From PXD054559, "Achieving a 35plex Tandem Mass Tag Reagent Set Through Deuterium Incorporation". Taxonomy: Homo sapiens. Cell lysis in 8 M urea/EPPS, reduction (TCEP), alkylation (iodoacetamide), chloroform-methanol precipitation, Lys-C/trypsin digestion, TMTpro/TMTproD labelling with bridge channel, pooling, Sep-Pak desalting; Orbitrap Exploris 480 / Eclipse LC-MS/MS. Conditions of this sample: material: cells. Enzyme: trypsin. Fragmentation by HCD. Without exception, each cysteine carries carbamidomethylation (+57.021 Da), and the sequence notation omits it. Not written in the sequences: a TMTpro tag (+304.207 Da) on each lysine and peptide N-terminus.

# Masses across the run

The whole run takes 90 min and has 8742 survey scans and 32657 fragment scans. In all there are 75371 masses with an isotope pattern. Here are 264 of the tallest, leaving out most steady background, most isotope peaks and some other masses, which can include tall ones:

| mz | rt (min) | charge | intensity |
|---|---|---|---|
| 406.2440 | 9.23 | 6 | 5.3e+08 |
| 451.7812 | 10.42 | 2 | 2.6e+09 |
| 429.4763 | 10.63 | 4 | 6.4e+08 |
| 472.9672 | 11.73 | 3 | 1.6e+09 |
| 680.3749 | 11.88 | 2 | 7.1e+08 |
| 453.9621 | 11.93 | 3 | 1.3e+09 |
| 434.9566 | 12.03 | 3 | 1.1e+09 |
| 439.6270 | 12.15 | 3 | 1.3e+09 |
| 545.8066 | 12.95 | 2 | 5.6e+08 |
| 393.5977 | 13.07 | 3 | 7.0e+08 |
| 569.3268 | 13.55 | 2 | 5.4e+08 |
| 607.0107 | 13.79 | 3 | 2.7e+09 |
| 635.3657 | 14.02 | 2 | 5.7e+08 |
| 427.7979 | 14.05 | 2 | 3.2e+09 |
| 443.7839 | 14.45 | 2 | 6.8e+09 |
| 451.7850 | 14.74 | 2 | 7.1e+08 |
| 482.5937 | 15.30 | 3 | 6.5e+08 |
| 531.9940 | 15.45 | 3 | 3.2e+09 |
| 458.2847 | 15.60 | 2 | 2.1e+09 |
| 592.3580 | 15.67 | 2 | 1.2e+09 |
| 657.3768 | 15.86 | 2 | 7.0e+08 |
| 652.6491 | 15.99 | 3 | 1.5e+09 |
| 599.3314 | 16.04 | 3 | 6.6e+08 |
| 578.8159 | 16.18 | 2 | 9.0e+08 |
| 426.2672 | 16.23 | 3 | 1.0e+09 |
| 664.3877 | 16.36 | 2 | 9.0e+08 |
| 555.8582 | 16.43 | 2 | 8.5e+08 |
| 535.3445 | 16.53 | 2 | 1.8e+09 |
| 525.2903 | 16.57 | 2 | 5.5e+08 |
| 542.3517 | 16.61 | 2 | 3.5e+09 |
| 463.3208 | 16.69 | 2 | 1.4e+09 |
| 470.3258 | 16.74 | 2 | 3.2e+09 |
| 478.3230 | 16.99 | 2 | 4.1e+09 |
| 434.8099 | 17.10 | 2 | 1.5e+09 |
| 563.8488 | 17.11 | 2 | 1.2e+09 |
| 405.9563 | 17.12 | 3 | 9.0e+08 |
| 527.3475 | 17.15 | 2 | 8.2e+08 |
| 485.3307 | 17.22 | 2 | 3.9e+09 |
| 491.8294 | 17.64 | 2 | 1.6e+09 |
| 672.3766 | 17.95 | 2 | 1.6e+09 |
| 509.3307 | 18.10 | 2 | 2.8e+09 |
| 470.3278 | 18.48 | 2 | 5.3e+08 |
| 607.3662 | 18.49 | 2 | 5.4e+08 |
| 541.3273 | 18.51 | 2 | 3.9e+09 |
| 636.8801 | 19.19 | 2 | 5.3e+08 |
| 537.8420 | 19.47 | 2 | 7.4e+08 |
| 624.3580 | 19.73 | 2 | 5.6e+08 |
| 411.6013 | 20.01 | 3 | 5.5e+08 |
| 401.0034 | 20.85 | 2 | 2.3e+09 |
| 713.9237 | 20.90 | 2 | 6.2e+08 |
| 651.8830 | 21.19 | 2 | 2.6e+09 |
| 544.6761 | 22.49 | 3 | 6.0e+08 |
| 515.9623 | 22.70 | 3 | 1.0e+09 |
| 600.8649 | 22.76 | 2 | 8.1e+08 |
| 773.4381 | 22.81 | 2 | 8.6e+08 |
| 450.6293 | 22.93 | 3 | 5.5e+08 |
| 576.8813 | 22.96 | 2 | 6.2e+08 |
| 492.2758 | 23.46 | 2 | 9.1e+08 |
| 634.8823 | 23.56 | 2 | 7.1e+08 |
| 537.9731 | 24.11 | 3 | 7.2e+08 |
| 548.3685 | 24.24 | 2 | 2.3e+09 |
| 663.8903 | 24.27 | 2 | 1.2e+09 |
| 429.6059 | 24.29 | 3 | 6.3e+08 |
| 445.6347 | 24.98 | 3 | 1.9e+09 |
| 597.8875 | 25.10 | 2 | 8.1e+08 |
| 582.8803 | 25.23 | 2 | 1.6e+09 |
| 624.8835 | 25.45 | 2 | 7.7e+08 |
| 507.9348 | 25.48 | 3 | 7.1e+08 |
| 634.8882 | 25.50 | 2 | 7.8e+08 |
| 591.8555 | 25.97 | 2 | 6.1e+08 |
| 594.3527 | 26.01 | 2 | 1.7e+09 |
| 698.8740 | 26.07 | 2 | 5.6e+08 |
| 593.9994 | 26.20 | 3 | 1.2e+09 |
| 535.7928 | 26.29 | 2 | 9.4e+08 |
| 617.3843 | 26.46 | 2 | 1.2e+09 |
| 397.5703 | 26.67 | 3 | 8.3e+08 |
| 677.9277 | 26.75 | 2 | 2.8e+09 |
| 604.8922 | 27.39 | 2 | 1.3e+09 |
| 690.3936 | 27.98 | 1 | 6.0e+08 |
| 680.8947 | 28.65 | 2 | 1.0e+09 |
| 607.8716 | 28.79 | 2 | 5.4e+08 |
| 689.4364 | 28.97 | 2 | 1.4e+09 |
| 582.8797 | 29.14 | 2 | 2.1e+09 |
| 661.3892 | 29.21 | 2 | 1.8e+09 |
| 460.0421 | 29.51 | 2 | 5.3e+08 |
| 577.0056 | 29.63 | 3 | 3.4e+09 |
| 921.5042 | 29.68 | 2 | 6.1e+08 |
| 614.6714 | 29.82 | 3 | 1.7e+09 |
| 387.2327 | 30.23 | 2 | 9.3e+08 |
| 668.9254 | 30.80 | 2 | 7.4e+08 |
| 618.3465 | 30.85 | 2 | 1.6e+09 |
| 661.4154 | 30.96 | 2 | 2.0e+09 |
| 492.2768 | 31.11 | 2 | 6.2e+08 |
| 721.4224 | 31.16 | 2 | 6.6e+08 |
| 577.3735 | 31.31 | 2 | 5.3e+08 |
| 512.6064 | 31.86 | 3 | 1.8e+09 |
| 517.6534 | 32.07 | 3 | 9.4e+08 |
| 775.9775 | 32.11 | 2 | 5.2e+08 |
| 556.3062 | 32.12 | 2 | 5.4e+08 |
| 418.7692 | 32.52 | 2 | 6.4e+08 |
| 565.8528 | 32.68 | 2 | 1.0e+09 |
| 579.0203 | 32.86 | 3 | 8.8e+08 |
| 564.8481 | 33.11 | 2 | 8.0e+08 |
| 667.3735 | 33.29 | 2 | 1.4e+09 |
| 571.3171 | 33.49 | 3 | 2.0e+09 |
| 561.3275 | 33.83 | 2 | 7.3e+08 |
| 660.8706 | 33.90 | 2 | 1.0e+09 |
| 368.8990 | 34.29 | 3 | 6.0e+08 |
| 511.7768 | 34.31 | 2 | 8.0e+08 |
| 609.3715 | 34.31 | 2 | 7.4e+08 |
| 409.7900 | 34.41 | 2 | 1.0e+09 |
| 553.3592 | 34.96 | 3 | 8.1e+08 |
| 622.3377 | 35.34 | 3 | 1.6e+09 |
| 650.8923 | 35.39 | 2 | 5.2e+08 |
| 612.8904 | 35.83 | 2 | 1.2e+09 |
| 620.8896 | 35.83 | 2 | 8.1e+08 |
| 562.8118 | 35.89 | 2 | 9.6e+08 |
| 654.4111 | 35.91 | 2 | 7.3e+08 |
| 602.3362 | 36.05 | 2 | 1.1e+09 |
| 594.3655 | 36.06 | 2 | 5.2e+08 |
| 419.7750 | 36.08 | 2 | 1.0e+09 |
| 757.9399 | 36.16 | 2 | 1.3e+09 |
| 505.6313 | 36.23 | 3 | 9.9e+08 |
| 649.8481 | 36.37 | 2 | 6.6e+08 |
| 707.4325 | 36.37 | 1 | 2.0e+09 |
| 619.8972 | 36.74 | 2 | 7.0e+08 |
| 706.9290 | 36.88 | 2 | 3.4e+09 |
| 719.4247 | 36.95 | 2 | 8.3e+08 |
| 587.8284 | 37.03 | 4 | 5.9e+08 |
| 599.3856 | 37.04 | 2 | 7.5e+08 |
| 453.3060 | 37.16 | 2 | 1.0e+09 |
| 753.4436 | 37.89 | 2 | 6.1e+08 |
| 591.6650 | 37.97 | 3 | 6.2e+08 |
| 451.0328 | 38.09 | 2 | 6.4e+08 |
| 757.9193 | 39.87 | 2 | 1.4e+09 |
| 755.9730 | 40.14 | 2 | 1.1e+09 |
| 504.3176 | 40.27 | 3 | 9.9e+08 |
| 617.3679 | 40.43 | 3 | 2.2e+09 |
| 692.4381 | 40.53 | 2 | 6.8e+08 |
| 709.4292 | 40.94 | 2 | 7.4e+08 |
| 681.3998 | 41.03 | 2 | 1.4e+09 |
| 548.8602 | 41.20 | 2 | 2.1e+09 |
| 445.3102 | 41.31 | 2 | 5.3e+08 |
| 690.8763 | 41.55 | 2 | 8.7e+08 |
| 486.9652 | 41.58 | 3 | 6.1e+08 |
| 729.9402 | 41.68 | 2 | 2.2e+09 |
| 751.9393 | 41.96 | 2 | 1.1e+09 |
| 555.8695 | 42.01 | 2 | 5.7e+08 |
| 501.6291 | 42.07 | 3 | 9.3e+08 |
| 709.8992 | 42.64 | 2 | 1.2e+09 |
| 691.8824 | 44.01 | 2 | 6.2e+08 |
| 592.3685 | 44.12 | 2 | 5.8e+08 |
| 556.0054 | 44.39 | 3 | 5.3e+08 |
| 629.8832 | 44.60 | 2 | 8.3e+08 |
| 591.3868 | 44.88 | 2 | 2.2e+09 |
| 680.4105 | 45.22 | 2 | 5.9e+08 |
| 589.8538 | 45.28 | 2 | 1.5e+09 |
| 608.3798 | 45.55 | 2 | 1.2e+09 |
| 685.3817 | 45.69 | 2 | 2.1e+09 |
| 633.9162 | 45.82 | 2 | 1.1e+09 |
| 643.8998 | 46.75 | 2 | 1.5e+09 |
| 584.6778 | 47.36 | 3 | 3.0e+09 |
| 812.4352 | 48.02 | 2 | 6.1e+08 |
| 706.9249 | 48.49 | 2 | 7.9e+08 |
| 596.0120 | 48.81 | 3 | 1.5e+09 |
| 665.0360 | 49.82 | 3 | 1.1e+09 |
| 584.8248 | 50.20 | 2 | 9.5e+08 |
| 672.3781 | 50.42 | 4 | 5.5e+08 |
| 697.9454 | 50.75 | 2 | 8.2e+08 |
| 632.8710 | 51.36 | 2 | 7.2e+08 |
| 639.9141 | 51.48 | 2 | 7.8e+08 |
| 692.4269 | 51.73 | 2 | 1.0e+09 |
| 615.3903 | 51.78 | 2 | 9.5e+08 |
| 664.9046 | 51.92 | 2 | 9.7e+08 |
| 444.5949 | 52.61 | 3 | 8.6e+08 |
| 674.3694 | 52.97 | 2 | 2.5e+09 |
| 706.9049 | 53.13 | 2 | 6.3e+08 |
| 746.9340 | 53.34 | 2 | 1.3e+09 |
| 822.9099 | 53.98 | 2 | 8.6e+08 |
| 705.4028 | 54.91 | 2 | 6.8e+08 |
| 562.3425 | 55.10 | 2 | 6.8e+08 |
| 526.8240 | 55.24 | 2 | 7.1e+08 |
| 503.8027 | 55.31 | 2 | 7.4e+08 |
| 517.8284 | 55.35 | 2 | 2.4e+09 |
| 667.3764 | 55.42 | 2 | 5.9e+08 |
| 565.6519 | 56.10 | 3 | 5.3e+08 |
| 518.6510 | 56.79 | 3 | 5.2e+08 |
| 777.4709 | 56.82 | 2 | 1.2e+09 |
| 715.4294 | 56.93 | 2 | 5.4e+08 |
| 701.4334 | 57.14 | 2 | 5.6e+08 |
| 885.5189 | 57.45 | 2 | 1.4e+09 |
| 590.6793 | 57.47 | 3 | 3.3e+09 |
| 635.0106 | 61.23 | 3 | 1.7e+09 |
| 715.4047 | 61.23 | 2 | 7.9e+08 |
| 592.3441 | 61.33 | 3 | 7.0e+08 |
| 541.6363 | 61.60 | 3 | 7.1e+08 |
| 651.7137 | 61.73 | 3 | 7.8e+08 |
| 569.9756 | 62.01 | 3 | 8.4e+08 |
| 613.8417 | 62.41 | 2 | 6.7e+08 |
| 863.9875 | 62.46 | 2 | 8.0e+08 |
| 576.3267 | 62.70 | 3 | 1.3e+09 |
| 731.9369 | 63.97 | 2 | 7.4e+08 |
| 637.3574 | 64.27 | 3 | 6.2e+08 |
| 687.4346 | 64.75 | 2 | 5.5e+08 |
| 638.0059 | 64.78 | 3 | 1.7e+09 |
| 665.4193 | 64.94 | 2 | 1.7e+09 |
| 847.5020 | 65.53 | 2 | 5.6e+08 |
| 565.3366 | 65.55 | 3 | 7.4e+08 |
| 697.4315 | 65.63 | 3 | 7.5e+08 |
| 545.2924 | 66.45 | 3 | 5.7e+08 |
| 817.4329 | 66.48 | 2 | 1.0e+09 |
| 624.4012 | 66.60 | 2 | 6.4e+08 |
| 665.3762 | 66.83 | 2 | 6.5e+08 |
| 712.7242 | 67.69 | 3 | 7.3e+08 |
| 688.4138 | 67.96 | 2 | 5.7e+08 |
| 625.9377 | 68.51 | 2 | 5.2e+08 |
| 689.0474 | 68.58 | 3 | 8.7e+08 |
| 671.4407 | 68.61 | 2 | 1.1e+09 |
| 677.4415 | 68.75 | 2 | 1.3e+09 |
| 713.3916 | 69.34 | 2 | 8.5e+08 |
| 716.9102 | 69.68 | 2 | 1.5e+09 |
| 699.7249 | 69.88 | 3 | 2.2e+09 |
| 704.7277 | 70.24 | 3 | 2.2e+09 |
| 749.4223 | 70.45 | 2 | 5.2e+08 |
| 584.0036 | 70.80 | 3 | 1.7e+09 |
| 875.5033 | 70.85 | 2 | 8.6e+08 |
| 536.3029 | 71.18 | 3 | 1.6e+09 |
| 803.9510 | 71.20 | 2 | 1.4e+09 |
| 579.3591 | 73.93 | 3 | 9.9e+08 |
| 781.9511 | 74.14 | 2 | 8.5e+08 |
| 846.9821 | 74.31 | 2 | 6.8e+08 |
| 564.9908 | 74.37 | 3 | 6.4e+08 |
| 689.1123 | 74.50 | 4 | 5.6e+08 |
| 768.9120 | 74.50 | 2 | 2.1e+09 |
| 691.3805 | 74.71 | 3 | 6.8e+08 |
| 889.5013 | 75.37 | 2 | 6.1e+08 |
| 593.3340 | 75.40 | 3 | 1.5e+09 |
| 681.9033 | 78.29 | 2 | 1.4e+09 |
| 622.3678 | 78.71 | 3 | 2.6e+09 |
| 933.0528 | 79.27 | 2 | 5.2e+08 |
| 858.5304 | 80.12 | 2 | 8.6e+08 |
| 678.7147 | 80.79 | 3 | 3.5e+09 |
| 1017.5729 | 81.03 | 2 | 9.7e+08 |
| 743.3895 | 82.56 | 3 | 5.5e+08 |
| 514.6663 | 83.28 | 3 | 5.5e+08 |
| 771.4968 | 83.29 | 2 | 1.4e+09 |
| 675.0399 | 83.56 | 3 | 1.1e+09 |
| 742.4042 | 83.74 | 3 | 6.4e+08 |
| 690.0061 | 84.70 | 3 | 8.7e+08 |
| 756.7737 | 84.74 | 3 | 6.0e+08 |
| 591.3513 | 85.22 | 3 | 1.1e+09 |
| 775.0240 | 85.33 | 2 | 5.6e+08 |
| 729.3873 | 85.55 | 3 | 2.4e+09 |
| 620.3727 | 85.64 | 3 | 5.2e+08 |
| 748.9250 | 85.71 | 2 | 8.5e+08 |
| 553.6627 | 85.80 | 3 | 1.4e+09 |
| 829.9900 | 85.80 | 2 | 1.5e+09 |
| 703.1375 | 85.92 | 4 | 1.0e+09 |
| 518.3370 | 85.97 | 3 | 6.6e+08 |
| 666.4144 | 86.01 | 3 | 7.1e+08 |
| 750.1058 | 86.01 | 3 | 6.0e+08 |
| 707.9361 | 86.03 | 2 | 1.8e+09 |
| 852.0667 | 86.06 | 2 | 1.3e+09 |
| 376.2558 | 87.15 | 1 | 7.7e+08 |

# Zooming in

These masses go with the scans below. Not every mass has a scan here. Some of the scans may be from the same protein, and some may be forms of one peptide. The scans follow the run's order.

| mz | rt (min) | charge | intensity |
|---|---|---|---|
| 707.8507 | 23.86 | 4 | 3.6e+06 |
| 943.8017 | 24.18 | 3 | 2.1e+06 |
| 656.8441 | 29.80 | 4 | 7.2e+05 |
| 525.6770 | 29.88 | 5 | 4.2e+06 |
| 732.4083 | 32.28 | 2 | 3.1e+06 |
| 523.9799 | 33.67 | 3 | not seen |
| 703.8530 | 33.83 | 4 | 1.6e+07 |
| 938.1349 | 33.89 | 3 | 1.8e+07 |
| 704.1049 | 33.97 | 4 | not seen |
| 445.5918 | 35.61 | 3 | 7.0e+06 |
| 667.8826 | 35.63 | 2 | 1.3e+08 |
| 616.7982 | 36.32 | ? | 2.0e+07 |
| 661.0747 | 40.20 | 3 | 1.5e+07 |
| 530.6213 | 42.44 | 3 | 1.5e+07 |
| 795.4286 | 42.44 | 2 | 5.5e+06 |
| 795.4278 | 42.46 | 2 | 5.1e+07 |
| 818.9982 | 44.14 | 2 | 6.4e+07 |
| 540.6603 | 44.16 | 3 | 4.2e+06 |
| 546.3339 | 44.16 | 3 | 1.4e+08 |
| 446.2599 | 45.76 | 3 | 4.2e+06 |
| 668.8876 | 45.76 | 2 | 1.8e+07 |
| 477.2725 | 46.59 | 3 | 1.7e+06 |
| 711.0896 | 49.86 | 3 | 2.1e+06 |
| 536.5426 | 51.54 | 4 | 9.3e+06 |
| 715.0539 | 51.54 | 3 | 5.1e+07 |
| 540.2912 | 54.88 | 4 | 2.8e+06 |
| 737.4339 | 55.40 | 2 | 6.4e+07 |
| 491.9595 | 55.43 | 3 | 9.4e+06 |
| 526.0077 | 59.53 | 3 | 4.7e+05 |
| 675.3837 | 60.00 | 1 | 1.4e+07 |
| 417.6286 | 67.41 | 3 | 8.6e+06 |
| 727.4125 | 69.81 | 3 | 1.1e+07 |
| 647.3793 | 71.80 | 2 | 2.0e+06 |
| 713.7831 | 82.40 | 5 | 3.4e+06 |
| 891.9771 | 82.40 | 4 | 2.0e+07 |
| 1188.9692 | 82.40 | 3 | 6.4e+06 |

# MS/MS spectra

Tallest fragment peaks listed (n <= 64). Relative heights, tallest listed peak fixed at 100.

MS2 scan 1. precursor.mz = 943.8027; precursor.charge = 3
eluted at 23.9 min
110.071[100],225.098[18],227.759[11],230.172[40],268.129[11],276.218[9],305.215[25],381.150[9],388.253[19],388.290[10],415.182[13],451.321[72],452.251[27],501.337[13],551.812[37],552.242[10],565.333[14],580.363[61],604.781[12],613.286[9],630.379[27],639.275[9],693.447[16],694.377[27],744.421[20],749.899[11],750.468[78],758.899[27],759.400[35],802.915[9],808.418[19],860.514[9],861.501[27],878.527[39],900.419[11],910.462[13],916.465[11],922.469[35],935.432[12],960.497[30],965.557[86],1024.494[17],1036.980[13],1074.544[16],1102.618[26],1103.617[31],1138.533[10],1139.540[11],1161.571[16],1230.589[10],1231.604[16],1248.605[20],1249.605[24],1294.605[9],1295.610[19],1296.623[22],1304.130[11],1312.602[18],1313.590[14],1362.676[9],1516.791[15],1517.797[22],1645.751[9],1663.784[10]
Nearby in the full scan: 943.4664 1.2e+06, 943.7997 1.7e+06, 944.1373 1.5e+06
Marked peaks: y1 451.321 | y2 580.363 | y3 693.447 | y4 750.468 | y5 878.527 | y6 965.557 | y7 1102.618 | y7++ 551.812 | y11 1516.791 | y11++ 758.899 | b1 452.251 | b2 565.333 | b3 694.377 | b4 808.418 | b6 1024.494 | b7 1138.533 | b9 1312.602 | y5-H2O 860.514 | y5-NH3 861.501 | y11-H2O++ 749.899 | b2-CH4SO 501.337 | b3-CH4SO 630.379 | b4-CH4SO 744.421 | b6-CH4SO 960.497 | b7-CH4SO 1074.544 | b8-CH4SO 1161.571 | b9-CH4SO 1248.605 | int HS 225.098 | int PSTE 415.182 | int PSTEH 552.242 | int PSTEHS 639.275 | imm. H 110.071 | intact tag 305.215 | y11++ 13C 759.400 | y7 13C 1103.617 | b7 13C 1139.540 | b9-CH4SO 13C 1249.605 | y11 13C 1517.797
Peptide matches:
#1 M(ox)LENTDNSSPSTEHSQGLEK via the M+1 peak [almost certain]

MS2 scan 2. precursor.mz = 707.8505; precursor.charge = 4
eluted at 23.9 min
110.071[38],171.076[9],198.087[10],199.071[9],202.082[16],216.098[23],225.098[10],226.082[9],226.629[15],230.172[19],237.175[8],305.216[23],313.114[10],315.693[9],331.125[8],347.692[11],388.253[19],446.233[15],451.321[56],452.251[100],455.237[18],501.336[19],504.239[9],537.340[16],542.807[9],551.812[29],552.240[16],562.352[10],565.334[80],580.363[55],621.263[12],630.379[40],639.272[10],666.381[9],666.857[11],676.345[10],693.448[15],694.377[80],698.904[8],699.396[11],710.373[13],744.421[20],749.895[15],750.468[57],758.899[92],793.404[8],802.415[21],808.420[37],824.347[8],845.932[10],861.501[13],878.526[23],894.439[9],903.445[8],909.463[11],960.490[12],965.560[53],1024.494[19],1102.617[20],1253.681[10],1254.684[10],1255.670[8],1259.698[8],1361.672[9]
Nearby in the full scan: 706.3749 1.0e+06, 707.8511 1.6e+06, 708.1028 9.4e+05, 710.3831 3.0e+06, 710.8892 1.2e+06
Marked peaks: y1 451.321 | y2 580.363 | y3 693.448 | y4 750.468 | y5 878.526 | y6 965.560 | y7 1102.617 | y7++ 551.812 | y9++ 666.857 | y10++ 710.373 | y11++ 758.899 | y12++ 802.415 | y13++ 845.932 | b1 452.251 | b2 565.334 | b3 694.377 | b4 808.420 | b5 909.463 | b6 1024.494 | y2-H2O 562.352 | y5-NH3 861.501 | y7-H2O++ 542.807 | y11-H2O++ 749.895 | y12-H2O++ 793.404 | y14-NH3++ 894.439 | b2-CH4SO 501.336 | b3-CH4SO 630.379 | b4-CH4SO 744.421 | b6-CH4SO 960.490 | a2 537.340 | a3 666.381 | int NT-H2O 198.087 | int NS 202.082 | int NT 216.098 | int HS 225.098 | int NTD-H2O 313.114 | int NTD 331.125 | int PSTEH 552.240 | int PSTEHS 639.272 | imm. H 110.071 | intact tag 305.216
Peptide matches:
#1 M(ox)LENTDNSSPSTEHSQGLEK [almost certain]

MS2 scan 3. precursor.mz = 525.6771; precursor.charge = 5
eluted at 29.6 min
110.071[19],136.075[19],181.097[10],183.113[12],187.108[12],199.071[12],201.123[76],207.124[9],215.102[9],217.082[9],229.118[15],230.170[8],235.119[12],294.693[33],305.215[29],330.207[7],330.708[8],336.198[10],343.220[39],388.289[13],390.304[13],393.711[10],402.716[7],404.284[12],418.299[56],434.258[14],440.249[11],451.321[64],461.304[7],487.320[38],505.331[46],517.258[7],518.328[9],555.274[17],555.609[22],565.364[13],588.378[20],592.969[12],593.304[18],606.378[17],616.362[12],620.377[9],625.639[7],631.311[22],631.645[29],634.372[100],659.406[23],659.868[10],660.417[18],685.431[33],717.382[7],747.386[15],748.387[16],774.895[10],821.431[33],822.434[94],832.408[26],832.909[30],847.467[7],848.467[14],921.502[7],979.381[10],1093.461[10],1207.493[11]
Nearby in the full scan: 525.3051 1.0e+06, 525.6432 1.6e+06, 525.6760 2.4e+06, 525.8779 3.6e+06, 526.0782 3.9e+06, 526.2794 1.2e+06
Marked peaks: y1 451.321 | y2 588.378 | y2++ 294.693 | y3 685.431 | y3++ 343.220 | y8++ 659.868 | y8+++ 440.249 | y9++ 717.382 | y10++ 774.895 | y11++ 832.408 | y11+++ 555.274 | y12+++ 592.969 | y13+++ 631.311 | b1 418.299 | b2 505.331 | b3 634.372 | b5 848.467 | b2-H2O 487.320 | b3-H2O 616.362 | a1 390.304 | a3 606.378 | int VD-CO 187.108 | int SE-H2O 199.071 | int EV-CO 201.123 | int PH-CO 207.124 | int VD 215.102 | int SE 217.082 | int EV 229.118 | int PH 235.119 | imm. H 110.071 | intact tag 305.215 | y11+++ 13C 555.609 | y12+++ 13C 593.304 | y13+++ 13C 631.645 | y11++ 13C 832.909
Peptide matches:
#1 LSEVDIDDDERPHNPHK [almost certain]

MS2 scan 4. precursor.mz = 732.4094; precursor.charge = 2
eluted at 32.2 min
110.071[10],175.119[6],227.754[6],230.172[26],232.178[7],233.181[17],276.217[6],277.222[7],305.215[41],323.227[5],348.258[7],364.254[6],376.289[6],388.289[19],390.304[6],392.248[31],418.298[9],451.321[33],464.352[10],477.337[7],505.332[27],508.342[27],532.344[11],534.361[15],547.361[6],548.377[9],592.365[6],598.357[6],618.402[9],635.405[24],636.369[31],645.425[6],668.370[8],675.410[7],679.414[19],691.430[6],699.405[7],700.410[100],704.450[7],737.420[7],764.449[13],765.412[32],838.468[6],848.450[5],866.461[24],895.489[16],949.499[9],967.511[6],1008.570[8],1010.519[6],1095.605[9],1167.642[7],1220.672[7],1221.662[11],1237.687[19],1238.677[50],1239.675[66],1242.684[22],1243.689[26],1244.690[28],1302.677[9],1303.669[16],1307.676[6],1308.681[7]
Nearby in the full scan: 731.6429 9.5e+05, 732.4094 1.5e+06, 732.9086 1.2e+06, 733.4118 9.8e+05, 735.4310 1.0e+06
Marked peaks: y1 451.321 | y2 598.357 | y3 699.405 | b1 392.248 | b2 505.332 | b3 636.369 | b4 765.412 | b5 866.461 | y2-CH4SO 534.361 | y3-CH4SO 635.405 | y4-CH4SO 764.449 | y5-CH4SO 895.489 | y6-CH4SO 1008.570 | b5-H2O 848.450 | b6-CH4SO 949.499 | a1 364.254 | a2 477.337 | a4 737.420 | a5 838.468 | precursor-CH4SO++ 700.410 | intact tag 305.215
Peptide matches:
#1 SLMETM(ox)K [almost certain]

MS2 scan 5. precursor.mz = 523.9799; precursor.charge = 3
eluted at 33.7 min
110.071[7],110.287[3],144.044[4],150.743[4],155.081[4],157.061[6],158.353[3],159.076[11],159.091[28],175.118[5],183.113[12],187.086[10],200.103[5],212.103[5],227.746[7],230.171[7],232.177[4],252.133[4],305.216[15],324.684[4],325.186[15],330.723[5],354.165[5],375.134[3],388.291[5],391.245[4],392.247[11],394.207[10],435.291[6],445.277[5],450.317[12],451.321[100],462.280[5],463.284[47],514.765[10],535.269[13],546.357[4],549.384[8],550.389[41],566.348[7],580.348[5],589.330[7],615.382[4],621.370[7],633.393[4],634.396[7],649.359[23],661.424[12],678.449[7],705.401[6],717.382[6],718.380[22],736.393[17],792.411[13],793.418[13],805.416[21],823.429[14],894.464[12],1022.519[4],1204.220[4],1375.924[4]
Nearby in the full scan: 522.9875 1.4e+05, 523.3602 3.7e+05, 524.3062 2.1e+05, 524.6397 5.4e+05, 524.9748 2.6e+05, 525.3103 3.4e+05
Marked peaks: no ion series assigned
Peptide matches: no reliable match
Several fragments fit a peptide of similar m/z: SAWSSAQVK (3+, m/z 524.64): y1 451.321 | b2 463.284 | y2 550.389 | b3 649.359 | y3 678.449 | b4 736.393 | b5 823.429 | b6 894.464 | b7 1022.519

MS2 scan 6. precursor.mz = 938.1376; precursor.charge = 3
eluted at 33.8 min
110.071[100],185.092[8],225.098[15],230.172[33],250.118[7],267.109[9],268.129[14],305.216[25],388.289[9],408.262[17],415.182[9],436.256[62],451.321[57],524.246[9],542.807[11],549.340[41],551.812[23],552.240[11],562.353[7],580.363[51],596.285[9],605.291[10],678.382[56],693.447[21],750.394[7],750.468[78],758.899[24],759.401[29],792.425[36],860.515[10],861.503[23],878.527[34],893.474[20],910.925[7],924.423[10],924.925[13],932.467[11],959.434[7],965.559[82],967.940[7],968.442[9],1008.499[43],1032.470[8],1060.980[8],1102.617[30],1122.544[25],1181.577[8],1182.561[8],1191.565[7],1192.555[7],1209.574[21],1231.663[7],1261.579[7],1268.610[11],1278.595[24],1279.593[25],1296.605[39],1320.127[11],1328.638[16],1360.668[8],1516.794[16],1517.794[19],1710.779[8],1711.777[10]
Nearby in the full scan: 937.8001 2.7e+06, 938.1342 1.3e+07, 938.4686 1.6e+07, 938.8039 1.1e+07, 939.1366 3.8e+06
Relative to scan 2, this peptide measures about 15.98 Da lighter. The peaks in common include scan 2's y2, y3, y4, y5, y6, y7, y7++ and y11++. Moved by the same mass: scan 2's b2 to 549.340, b3 to 678.382, b4 to 792.425, b5 to 893.474, b6 to 1008.499.
Marked peaks: y1 451.321 | y2 580.363 | y3 693.447 | y4 750.468 | y5 878.527 | y6 965.559 | y7 1102.617 | y7++ 551.812 | y8 1231.663 | y11 1516.794 | y11++ 758.899 | b1 436.256 | b2 549.340 | b3 678.382 | b4 792.425 | b5 893.474 | b6 1008.499 | b7 1122.544 | b8 1209.574 | b9 1296.605 | b13 1710.779 | b14++ 924.423 | b15++ 967.940 | y2-H2O 562.353 | y5-H2O 860.515 | y5-NH3 861.503 | y7-H2O++ 542.807 | y11-NH3++ 750.394 | b8-H2O 1191.565 | b8-NH3 1192.555 | b9-H2O 1278.595 | b15-NH3++ 959.434 | a1 408.262 | a8 1181.577 | a9 1268.610 | precursor-NH3+++ 932.467 | int SP 185.092 | int HS 225.098 | int EH 267.109 | int PSTE 415.182 | int PSTEH 552.240 | imm. H 110.071 | intact tag 305.216 | y11++ 13C 759.401 | b14++ 13C 924.925 | b15++ 13C 968.442 | b9-H2O 13C 1279.593 | y11 13C 1517.794 | b13 13C 1711.777
Peptide matches:
#1 MLENTDNSSPSTEHSQGLEK [almost certain]

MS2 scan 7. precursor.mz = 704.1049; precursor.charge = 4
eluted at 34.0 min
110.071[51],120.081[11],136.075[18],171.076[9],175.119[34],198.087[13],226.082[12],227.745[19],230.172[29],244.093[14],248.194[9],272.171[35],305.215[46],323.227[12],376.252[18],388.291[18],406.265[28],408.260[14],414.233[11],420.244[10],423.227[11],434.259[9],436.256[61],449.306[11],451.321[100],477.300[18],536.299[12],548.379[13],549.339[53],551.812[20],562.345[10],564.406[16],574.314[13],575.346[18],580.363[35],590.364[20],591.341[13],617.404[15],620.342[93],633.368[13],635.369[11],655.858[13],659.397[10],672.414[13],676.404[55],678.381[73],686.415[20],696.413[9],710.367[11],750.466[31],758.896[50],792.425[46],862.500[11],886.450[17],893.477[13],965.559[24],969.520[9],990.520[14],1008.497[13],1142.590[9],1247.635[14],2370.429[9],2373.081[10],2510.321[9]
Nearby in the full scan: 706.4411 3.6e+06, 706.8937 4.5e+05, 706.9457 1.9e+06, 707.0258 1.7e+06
Marked peaks: y1 451.321 | y2 580.363 | y4 750.466 | y6 965.559 | y7++ 551.812 | y10++ 710.367 | y11++ 758.896 | b1 436.256 | b2 549.339 | b3 678.381 | b4 792.425 | b5 893.477 | b6 1008.497 | y2-H2O 562.345 | a1 408.260 | int EN-H2O 226.082 | int EN 244.093 | imm. H 110.071 | intact tag 305.215
Peptide matches:
#1 MLENTDNSSPSTEHSQGLEK via the M+1 peak [almost certain]

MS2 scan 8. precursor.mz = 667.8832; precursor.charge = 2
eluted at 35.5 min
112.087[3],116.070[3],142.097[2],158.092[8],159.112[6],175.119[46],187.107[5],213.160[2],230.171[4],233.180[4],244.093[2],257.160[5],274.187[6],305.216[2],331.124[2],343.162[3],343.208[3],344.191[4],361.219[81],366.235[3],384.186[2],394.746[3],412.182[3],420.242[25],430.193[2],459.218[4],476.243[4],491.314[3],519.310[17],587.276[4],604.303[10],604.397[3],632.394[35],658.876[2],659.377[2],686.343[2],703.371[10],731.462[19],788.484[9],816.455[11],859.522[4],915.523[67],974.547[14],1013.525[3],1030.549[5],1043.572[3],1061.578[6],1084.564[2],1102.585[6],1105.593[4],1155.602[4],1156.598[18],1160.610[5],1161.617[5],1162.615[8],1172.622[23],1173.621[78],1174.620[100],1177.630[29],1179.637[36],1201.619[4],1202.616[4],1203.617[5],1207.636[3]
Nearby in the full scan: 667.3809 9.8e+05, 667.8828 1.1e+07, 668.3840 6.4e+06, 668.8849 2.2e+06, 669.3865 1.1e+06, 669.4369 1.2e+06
Marked peaks: y1 175.119 | y2 274.187 | y3 361.219 | y4 476.243 | y6 604.303 | y7 703.371 | y8 816.455 | y9 915.523 | b1 420.242 | b2 519.310 | b3 632.394 | b4 731.462 | b5 788.484 | b6 859.522 | b7 974.547 | b8 1061.578 | y1-NH3 158.092 | y2-NH3 257.160 | y3-H2O 343.208 | y3-NH3 344.191 | y4-NH3 459.218 | y6-NH3 587.276 | y7-NH3 686.343 | b8-H2O 1043.572 | a2 491.314 | a3 604.397 | precursor-H2O++ 658.876 | precursor-NH3++ 659.377 | int SV-CO 159.112 | int SV 187.107 | int VL 213.160 | int GAD 244.093 | int GADS 331.124 | int VGAD 343.162 | imm. R-NH3 112.087 | intact tag 305.216
Peptide matches:
#1 DVLVGADSVR [almost certain]

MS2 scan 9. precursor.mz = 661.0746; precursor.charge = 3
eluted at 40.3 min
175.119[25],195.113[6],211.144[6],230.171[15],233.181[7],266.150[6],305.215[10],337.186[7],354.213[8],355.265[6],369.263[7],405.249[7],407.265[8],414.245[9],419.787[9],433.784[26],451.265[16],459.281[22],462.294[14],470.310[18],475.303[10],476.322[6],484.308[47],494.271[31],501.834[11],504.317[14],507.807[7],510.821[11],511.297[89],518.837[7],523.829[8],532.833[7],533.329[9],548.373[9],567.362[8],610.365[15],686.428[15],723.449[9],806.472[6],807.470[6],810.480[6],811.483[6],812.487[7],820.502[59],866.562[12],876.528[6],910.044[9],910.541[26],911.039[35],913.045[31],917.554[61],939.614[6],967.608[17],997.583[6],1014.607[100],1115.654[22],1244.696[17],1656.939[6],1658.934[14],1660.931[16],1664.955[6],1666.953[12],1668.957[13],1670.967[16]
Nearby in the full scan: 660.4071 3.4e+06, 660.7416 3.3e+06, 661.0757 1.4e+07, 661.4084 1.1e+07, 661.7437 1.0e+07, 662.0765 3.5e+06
Marked peaks: y1 175.119 | y4 414.245 | y5 511.297 | y6 610.365 | y7 723.449 | y8 820.502 | y9 917.554 | y9++ 459.281 | y10 1014.607 | y10++ 507.807 | y11 1115.654 | y12 1244.696 | b1++ 369.263 | b2 866.562 | b2++ 433.784 | b3 967.608 | b3++ 484.308 | b4++ 532.833 | b7++ 686.428 | y5-NH3 494.271 | y10-NH3 997.583 | b3-H2O++ 475.303 | b4-H2O++ 523.829 | a3 939.614 | int PP 195.113 | int PL 211.144 | int PPA 266.150 | int PPAA 337.186 | int PPPL 405.249 | int PPLV 407.265 | int PPPLV 504.317 | intact tag 305.215
Peptide matches:
#1 KETPPPLVPPAAR [almost certain]

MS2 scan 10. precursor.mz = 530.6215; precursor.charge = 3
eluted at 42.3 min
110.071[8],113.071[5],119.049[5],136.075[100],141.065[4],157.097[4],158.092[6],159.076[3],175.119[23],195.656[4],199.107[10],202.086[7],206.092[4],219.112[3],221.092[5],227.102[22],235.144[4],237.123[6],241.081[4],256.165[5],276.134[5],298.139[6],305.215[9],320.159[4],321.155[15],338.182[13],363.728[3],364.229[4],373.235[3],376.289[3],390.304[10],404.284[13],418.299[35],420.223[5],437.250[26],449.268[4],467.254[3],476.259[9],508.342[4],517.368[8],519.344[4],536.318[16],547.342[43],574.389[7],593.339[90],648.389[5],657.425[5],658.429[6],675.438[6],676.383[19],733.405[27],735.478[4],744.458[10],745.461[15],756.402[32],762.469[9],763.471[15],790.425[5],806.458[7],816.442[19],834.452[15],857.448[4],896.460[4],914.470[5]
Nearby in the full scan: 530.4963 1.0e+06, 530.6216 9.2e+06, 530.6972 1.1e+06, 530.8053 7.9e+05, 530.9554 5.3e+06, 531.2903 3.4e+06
Marked peaks: y1 175.119 | y2 338.182 | y3 437.250 | y4 536.318 | y5 593.339 | y6 756.402 | y7 857.448 | y8 914.470 | b1 418.299 | b2 547.342 | b3 676.383 | b4 733.405 | b5 834.452 | y1-NH3 158.092 | y2-NH3 321.155 | y3-NH3 420.223 | y8-H2O 896.460 | b5-H2O 816.442 | a1 390.304 | a2 519.344 | a3 648.389 | a5 806.458 | int GT-H2O 141.065 | int GV 157.097 | int GT 159.076 | int YG 221.092 | int GVV 256.165 | int YGV 320.159 | imm. Y 136.075 | intact tag 305.215
Peptide matches:
#1 IEEGTYGVVYR [almost certain]

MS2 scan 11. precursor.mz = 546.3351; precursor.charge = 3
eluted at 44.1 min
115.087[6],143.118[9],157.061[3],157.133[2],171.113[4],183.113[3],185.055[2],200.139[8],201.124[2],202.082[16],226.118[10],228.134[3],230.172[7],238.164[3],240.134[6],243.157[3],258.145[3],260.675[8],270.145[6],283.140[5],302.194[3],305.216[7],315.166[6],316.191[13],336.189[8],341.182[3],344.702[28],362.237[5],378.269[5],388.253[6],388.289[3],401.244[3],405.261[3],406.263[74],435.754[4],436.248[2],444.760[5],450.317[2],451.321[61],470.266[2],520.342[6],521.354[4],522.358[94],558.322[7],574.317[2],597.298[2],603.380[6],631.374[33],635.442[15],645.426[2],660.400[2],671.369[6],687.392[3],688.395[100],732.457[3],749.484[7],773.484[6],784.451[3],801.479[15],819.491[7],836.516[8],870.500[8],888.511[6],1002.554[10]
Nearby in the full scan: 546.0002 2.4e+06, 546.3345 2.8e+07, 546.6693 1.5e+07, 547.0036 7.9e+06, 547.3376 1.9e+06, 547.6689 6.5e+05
Marked peaks: y1 451.321 | y2 522.358 | y3 635.442 | y4 749.484 | y5 836.516 | b1 406.263 | b3 631.374 | b4 688.395 | b5 801.479 | b6 888.511 | b7 1002.554 | y4-NH3 732.457 | y5-NH3 819.491 | b4-NH3 671.369 | b5-NH3 784.451 | b6-H2O 870.500 | a1 378.269 | a3 603.380 | a4 660.400 | a5 773.484 | int GL-CO 143.118 | int GL 171.113 | int LS-H2O 183.113 | int NL-CO 200.139 | int LS 201.124 | int SN 202.082 | int PQ 226.118 | int NL 228.134 | int GLS-H2O 240.134 | int GLS 258.145 | int PQG 283.140 | int LSN 315.166 | int PQGLSN 597.298 | intact tag 305.216
Peptide matches:
#1 TPQGLSNLAK [almost certain]

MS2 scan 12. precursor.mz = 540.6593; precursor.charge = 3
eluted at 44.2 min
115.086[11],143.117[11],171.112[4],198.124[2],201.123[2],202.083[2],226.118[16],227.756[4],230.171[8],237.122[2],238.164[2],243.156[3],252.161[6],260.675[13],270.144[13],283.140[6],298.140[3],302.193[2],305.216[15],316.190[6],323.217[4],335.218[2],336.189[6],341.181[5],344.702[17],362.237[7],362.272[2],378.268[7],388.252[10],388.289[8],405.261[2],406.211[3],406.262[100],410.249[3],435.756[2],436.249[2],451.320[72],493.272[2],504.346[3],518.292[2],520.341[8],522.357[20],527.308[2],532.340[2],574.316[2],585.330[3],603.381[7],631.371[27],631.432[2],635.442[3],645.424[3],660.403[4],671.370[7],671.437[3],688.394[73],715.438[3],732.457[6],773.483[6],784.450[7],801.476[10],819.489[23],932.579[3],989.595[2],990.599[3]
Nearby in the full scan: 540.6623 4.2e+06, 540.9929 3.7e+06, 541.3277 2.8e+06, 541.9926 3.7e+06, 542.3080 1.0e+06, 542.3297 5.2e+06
Relative to scan 11, this peptide measures about 17.03 Da lighter. The peaks in common include that scan's b1, b3, b4, b5, y1, y2 and y3. Moved by the same mass: scan 11's y4 to 732.457, y5 to 819.489.
Marked peaks: y1 451.320 | y2 522.357 | y3 635.442 | y4 732.457 | y5 819.489 | y5++ 410.249 | y6 932.579 | y7 989.595 | b1 406.262 | b3 631.371 | b4 688.394 | b5 801.476 | y2-H2O 504.346 | b4-NH3 671.370 | b5-NH3 784.450 | a1 378.268 | a3 603.381 | a4 660.403 | a5 773.483 | int GL-CO 143.117 | int GL 171.112 | int PQ-CO 198.124 | int LS 201.123 | int PQ 226.118 | int PQG 283.140 | int LSN(-nh3) 298.140 | intact tag 305.216
Peptide matches:
#1 TPQGLSN(-nh3)LAK [more likely than not]

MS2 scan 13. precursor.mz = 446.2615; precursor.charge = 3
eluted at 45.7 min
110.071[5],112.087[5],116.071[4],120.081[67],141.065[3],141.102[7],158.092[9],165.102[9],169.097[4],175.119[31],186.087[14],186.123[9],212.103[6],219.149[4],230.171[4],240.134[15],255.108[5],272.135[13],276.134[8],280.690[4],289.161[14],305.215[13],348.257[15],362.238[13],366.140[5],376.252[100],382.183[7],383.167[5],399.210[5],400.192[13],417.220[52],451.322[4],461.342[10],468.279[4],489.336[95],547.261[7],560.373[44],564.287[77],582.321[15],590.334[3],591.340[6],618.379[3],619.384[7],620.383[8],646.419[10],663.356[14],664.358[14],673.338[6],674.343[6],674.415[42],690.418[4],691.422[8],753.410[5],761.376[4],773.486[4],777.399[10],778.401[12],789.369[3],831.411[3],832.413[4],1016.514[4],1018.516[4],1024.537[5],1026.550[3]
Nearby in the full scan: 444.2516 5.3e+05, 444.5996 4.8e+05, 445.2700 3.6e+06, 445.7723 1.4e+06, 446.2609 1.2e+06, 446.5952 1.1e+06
Marked peaks: y1 175.119 | y2 289.161 | y3 417.220 | y4 564.287 | y5 663.356 | y6 777.399 | b1 376.252 | b2 489.336 | b3 560.373 | b4 674.415 | b5 773.486 | y1-NH3 158.092 | y2-NH3 272.135 | y3-H2O 399.210 | y3-NH3 400.192 | y4-NH3 547.261 | y7-NH3 831.411 | a1 348.257 | a2 461.342 | a4 646.419 | int AN 186.087 | int FQ 276.134 | imm. R-NH3 112.087 | imm. F 120.081 | intact tag 305.215
Peptide matches:
#1 AIANVFQNR [almost certain]

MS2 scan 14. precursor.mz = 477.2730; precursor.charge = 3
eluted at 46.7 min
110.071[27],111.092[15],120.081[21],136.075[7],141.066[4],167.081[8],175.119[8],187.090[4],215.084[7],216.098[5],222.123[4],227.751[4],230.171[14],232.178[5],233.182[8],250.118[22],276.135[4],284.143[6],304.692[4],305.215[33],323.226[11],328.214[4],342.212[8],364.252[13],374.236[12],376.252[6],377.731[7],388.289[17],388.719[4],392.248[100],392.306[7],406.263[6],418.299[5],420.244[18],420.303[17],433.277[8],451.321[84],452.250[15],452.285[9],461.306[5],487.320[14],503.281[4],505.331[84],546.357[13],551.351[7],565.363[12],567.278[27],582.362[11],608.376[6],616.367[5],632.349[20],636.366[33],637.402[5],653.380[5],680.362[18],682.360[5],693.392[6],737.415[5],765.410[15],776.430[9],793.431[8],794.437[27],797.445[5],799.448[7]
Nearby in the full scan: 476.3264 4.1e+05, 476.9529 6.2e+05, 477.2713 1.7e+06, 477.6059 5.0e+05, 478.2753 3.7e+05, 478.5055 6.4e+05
Compared with scan 4, the neutral mass is about 34.01 Da lighter. Recurring here: scan 4's b1, b2, b3, b4 and y1.
Marked peaks: y1 451.321 | y2 582.362 | y4 794.437 | b1 392.248 | b2 505.331 | b3 636.366 | b4 765.410 | y4-H2O 776.430 | y4-H2O++ 388.719 | b2-H2O 487.320 | a1 364.252 | a3 608.376 | a4 737.415 | int T(-h2o)M-CO 187.090 | int T(-h2o)M 215.084 | intact tag 305.215
Peptide matches:
#1 SLMET(-h2o)MK [highly likely]

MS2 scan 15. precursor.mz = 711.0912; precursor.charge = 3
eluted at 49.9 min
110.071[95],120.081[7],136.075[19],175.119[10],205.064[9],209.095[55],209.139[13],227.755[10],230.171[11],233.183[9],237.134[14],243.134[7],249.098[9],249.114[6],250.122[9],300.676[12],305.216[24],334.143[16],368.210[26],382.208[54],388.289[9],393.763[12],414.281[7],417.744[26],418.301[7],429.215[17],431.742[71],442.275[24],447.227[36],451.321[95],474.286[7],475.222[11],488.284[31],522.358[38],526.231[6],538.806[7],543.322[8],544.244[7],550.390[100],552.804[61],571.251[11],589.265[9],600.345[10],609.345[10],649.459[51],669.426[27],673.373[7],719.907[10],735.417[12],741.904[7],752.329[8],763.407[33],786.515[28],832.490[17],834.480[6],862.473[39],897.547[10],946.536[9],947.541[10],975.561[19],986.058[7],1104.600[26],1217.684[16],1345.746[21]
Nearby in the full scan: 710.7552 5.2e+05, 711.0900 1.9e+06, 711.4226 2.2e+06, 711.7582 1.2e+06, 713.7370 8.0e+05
Marked peaks: y1 451.321 | y2 550.390 | y3 649.459 | y4 786.515 | y4++ 393.763 | b1 442.275 | b2 543.322 | b3 600.345 | b3++ 300.676 | b4 763.407 | b4++ 382.208 | b5 862.473 | b5++ 431.742 | b6 975.561 | b6++ 488.284 | b7 1104.600 | b7++ 552.804 | b8 1217.684 | b8++ 609.345 | b9 1345.746 | b9++ 673.373 | b10++ 741.904 | y5-NH3 897.547 | a1 414.281 | a4 735.417 | a5 834.480 | int HV-CO 209.139 | int HV 237.134 | int IE 243.134 | imm. H 110.071 | imm. Y 136.075 | intact tag 305.216
Peptide matches:
#1 HTGYVIELQHVVK [almost certain]

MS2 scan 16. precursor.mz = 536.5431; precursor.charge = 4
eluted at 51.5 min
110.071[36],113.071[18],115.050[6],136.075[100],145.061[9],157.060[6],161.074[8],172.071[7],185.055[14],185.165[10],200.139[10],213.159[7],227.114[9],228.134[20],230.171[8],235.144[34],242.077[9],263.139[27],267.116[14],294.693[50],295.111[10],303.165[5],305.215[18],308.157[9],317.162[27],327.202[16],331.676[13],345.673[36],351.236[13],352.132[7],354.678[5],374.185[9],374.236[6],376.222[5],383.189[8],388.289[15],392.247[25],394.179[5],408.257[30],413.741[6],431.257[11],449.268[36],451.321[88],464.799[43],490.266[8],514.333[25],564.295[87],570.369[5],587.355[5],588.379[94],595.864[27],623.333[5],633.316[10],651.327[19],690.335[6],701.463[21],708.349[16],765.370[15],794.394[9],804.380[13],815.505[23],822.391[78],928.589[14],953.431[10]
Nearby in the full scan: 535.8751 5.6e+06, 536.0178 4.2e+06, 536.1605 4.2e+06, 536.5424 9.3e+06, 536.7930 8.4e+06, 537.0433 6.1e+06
Marked peaks: y1 451.321 | y2 588.379 | y2++ 294.693 | y3 701.463 | y3++ 351.236 | y4 815.505 | y4++ 408.257 | y5 928.589 | y5++ 464.799 | y6++ 514.333 | y7++ 595.864 | b1 392.247 | b2 449.268 | b3 564.295 | b4 651.327 | b5 708.349 | b6 765.370 | b7 822.391 | b8 953.431 | y2-H2O 570.369 | y7-NH3++ 587.355 | b2-H2O 431.257 | b4-H2O 633.316 | b5-H2O 690.335 | b7-H2O 804.380 | a4 623.333 | a7 794.394 | int GG 115.050 | int SG 145.061 | int GGG 172.071 | int VI-CO 185.165 | int IN-CO 200.139 | int VI 213.159 | int IN 228.134 | int YV-CO 235.144 | int YV 263.139 | int MY-CO 267.116 | int MY 295.111 | int VIN 327.202 | int GMY 352.132 | int YVI 376.222 | int MYV 394.179 | int YVIN 490.266 | imm. H 110.071 | imm. Y 136.075 | intact tag 305.215
Peptide matches:
#1 SGDSGGGMYVINLHK [almost certain]

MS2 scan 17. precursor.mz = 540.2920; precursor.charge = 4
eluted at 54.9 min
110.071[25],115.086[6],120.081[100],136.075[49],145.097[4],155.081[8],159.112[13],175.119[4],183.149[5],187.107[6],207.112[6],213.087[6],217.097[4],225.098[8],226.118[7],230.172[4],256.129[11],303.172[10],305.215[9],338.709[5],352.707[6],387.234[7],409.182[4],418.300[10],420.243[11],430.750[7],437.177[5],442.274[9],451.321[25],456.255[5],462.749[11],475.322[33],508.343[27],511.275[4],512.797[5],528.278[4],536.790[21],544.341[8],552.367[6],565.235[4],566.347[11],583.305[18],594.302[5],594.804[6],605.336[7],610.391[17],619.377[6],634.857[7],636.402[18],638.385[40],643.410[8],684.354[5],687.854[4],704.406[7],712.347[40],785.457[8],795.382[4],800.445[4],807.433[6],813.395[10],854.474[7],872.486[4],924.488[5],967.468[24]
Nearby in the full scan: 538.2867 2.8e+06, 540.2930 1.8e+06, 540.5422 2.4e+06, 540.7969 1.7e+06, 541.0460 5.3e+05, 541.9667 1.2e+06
Marked peaks: y1 451.321 | y2 508.343 | y3 636.402 | y4++ 387.234 | y5++ 430.750 | y7++ 536.790 | y8++ 594.302 | b1 418.300 | b2 475.322 | b3 638.385 | b4 785.457 | b5 872.486 | y3-NH3 619.377 | y7-NH3++ 528.278 | b5-H2O 854.474 | a3 610.391 | int SV-CO 159.112 | int SV 187.107 | int DP 213.087 | int SH 225.098 | int PDSH 437.177 | int PDSHQ 565.235 | imm. H 110.071 | imm. F 120.081 | imm. Y 136.075 | intact tag 305.215 | y8++ 13C 594.804
Peptide matches:
#1 LGYFSVDPDSHQGK [almost certain]

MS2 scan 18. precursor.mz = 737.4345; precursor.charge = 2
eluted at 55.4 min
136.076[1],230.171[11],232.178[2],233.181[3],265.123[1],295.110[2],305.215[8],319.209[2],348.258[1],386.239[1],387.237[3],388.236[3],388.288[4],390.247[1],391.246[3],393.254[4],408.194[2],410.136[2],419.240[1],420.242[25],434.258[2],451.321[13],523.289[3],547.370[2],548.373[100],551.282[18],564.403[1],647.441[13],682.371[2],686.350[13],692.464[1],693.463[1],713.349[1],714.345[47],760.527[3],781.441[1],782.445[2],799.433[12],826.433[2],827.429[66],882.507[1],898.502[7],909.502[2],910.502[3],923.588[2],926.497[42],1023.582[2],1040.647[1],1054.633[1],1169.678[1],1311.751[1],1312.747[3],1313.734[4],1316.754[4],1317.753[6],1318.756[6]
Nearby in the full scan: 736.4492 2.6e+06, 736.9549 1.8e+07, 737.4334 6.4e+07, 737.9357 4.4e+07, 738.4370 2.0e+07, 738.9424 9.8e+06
Marked peaks: y1 451.321 | y2 548.373 | y3 647.441 | y4 760.527 | y5 923.588 | y6 1054.633 | b1 420.242 | b2 551.282 | b3 714.345 | b4 827.429 | b5 926.497 | a2 523.289 | a3 686.350 | a4 799.433 | a5 898.502 | int MY 295.110 | int MYL 408.194 | imm. Y 136.076 | intact tag 305.215
Peptide matches:
#1 DMYLVPK [almost certain]

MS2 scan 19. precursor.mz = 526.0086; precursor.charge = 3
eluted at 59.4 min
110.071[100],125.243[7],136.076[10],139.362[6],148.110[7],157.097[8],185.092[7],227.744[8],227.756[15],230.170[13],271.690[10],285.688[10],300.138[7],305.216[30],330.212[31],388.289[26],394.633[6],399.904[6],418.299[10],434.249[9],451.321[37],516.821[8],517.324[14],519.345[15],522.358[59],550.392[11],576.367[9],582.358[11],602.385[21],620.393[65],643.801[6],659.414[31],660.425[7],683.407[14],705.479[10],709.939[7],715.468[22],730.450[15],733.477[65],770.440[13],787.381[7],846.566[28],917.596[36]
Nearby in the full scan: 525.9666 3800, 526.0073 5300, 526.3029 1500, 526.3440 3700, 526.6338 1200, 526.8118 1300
Marked peaks: y2 522.358 | y3 659.414 | y3++ 330.212 | y4 730.450 | b1 418.299 | b2 519.345 | b3 620.393 | b4 733.477 | b5 846.566 | b6 917.596 | b3-H2O 602.385 | b4-H2O 715.468 | a4 705.479 | imm. H 110.071 | intact tag 305.216
Peptide matches:
#1 LTTLLAHKA [almost certain]

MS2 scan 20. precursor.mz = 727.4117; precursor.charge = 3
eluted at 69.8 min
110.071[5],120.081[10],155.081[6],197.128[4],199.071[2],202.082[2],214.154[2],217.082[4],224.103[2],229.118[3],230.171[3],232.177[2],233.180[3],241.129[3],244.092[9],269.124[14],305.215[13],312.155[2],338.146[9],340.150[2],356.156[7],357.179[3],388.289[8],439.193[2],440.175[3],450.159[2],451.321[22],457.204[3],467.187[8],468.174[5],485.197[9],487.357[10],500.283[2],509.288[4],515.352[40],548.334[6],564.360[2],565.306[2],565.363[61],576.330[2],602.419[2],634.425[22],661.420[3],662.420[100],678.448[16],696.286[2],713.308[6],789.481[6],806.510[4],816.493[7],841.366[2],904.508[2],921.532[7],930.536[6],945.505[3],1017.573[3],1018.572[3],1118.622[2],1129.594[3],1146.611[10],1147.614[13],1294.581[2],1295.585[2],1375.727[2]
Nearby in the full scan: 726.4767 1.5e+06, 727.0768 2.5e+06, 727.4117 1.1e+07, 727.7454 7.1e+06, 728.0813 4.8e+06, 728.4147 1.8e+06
Marked peaks: y1 451.321 | y2 565.363 | y3 678.448 | y4 806.510 | y5 921.532 | b2 515.352 | b3 662.420 | b5 816.493 | b6 930.536 | b7 1017.573 | b8 1146.611 | y2-NH3 548.334 | y3-NH3 661.420 | y4-NH3 789.481 | y5-NH3 904.508 | b8-NH3 1129.594 | a2 487.357 | a3 634.425 | a8 1118.622 | int PG 155.081 | int SE-H2O 199.071 | int NS 202.082 | int SE 217.082 | int ID 229.118 | int DQ 244.092 | int PGN 269.124 | int PGNS 356.156 | int IDQ 357.179 | int PGNSE 485.197 | imm. F 120.081 | intact tag 305.215 | b7 13C 1018.572 | b8 13C 1147.614
Peptide matches:
#1 PLFPGNSEIDQINK [almost certain]

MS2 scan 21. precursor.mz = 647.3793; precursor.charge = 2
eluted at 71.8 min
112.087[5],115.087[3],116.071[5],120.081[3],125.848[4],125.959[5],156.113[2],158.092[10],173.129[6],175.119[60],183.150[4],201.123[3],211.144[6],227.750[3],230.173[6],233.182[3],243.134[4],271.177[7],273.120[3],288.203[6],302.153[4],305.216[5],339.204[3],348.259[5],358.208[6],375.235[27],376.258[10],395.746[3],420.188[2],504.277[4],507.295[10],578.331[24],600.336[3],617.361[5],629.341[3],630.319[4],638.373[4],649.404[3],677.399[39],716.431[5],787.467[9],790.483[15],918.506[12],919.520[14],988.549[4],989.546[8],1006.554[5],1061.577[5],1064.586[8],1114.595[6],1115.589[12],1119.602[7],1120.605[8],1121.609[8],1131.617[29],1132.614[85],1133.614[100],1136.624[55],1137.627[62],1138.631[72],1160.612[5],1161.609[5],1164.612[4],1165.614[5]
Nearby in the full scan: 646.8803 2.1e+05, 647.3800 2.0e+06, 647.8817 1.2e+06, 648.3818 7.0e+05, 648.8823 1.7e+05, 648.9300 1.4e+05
Marked peaks: y1 175.119 | y2 288.203 | y3 375.235 | y4 504.277 | y5 617.361 | y6 716.431 | y7 787.467 | y8 918.506 | b2 507.295 | b3 578.331 | b4 677.399 | b5 790.483 | b6 919.520 | b7 1006.554 | y1-NH3 158.092 | y2-NH3 271.177 | y3-NH3 358.208 | y5-NH3 600.336 | b7-H2O 988.549 | a1 348.259 | a4 649.404 | precursor-H2O++ 638.373 | int MAV 302.153 | imm. R-NH3 112.087 | intact tag 305.216
Peptide matches:
#1 AMAVLESLR [almost certain]

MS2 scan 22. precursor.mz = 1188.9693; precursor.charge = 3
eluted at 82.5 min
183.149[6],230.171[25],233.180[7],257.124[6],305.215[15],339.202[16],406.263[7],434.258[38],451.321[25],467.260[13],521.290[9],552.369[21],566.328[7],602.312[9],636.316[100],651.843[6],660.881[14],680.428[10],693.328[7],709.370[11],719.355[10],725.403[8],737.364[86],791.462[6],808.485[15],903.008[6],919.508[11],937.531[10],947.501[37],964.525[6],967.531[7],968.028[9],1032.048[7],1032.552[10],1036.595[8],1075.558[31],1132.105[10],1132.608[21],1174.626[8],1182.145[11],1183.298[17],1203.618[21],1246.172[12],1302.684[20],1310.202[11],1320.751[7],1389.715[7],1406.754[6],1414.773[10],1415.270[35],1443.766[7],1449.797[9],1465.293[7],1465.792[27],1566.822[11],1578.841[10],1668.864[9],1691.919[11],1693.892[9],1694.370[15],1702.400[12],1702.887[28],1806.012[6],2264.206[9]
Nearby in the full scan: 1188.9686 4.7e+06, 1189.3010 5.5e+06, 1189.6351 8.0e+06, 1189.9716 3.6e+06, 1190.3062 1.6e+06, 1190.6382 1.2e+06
Marked peaks: y1 451.321 | y2 552.369 | y3 680.428 | y4 808.485 | y5 937.531 | y6 1036.595 | y8 1320.751 | y8++ 660.881 | y9 1449.797 | y9++ 725.403 | y10 1578.841 | y11 1691.919 | y12++ 903.008 | y13++ 967.531 | y14++ 1032.048 | y16++ 1132.105 | y21++ 1414.773 | y22++ 1465.293 | b1 434.258 | b2 521.290 | b3 636.316 | b4 737.364 | b6 947.501 | b7 1075.558 | b8 1203.618 | b9 1302.684 | b10 1389.715 | y4-NH3 791.462 | y5-H2O 919.508 | b4-H2O 719.355 | a1 406.263 | a4 709.370 | precursor-NH3+++ 1183.298 | int QQ 257.124 | int PLQ 339.202 | int PLQQ 467.260 | int PLQQV 566.328 | intact tag 305.215 | y13++ 13C 968.028 | y14++ 13C 1032.552 | y16++ 13C 1132.608
Peptide matches:
#1 ESDTPLQQVSIEEILEEQRVEQQTK [almost certain]

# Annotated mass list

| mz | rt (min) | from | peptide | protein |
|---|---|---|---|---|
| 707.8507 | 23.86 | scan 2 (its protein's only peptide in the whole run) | M(ox)LENTDNSSPSTEHSQGLEK | ZC3HAV1L (rests on one peptide) |
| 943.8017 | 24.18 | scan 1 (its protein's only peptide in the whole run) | M(ox)LENTDNSSPSTEHSQGLEK via the M+1 peak | ZC3HAV1L (rests on one peptide) |
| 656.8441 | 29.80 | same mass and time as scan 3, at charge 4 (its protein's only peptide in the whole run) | LSEVDIDDDERPHNPHK | CWC27 (rests on one peptide) |
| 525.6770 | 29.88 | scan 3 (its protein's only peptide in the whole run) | LSEVDIDDDERPHNPHK | CWC27 (rests on one peptide) |
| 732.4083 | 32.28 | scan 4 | SLMETM(ox)K | CDK11A (or a close relative) |
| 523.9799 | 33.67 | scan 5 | unknown | - |
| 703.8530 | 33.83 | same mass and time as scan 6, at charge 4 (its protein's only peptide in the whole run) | MLENTDNSSPSTEHSQGLEK | ZC3HAV1L (rests on one peptide) |
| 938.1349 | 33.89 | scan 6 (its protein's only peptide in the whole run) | MLENTDNSSPSTEHSQGLEK | ZC3HAV1L (rests on one peptide) |
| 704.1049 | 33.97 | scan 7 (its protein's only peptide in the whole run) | MLENTDNSSPSTEHSQGLEK via the M+1 peak | ZC3HAV1L (rests on one peptide) |
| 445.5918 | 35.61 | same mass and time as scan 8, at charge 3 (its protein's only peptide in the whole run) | DVLVGADSVR | SYNGR2 (rests on one peptide) |
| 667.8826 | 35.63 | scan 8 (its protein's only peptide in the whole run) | DVLVGADSVR | SYNGR2 (rests on one peptide) |
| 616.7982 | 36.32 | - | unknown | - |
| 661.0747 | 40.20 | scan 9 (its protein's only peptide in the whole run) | KETPPPLVPPAAR | WDR77 (rests on one peptide) |
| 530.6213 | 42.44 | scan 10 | IEEGTYGVVYR | CDK11A (or a close relative) |
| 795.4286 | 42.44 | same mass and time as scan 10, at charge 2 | IEEGTYGVVYR | CDK11A (or a close relative) |
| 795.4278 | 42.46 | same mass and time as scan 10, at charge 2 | IEEGTYGVVYR | CDK11A (or a close relative) |
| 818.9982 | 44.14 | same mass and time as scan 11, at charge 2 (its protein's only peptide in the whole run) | TPQGLSNLAK | TP53RK (rests on one peptide) |
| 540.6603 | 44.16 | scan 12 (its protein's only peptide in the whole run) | TPQGLSN(-nh3)LAK (uncertain) | TP53RK, if the peptide is right (rests on one peptide) |
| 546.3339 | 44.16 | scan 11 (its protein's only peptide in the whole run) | TPQGLSNLAK | TP53RK (rests on one peptide) |
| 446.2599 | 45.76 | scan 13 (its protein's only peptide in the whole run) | AIANVFQNR | FRYL (rests on one peptide) |
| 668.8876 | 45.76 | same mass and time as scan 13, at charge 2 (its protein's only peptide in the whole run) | AIANVFQNR | FRYL (rests on one peptide) |
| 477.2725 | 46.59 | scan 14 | SLMET(-h2o)MK | CDK11A (or a close relative) |
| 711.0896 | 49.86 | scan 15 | HTGYVIELQHVVK | QARS1 |
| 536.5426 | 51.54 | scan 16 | SGDSGGGMYVINLHK | POLR3C |
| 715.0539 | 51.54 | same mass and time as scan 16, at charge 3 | SGDSGGGMYVINLHK | POLR3C |
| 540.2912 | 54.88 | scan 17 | LGYFSVDPDSHQGK | QARS1 |
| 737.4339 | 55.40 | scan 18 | DMYLVPK | POLR3C |
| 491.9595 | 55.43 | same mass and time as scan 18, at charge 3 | DMYLVPK | POLR3C |
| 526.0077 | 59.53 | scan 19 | LTTLLAHKA | WDR91 |
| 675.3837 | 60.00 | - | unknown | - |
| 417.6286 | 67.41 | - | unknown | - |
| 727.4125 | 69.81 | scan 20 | PLFPGNSEIDQINK | CDK11A |
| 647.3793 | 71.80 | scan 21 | AMAVLESLR | QARS1 |
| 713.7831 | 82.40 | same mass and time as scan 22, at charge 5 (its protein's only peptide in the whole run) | ESDTPLQQVSIEEILEEQRVEQQTK | LSM1 (rests on one peptide) |
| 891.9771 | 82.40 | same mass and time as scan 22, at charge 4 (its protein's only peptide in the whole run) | ESDTPLQQVSIEEILEEQRVEQQTK | LSM1 (rests on one peptide) |
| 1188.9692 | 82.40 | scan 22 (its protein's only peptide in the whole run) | ESDTPLQQVSIEEILEEQRVEQQTK | LSM1 (rests on one peptide) |

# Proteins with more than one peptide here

- Scans 4, 10, 14 and 20: 3 peptides of Cyclin-dependent kinase 11A (CDK11A, Q9UQ88). These scans cover residues 432-442, 513-519 and 624-637 of its 783 residues. 2 of the peptides could also come from a close relative.
- Scans 15, 17 and 21: 3 peptides of Glutamine--tRNA ligase (QARS1, P47897). These scans cover residues 568-576, 640-652 and 746-759 of its 775 residues.
- Scans 16 and 18: 2 peptides of DNA-directed RNA polymerase III subunit RPC3 (POLR3C, Q9BUI4). These scans cover residues 186-192 and 326-340 of its 534 residues.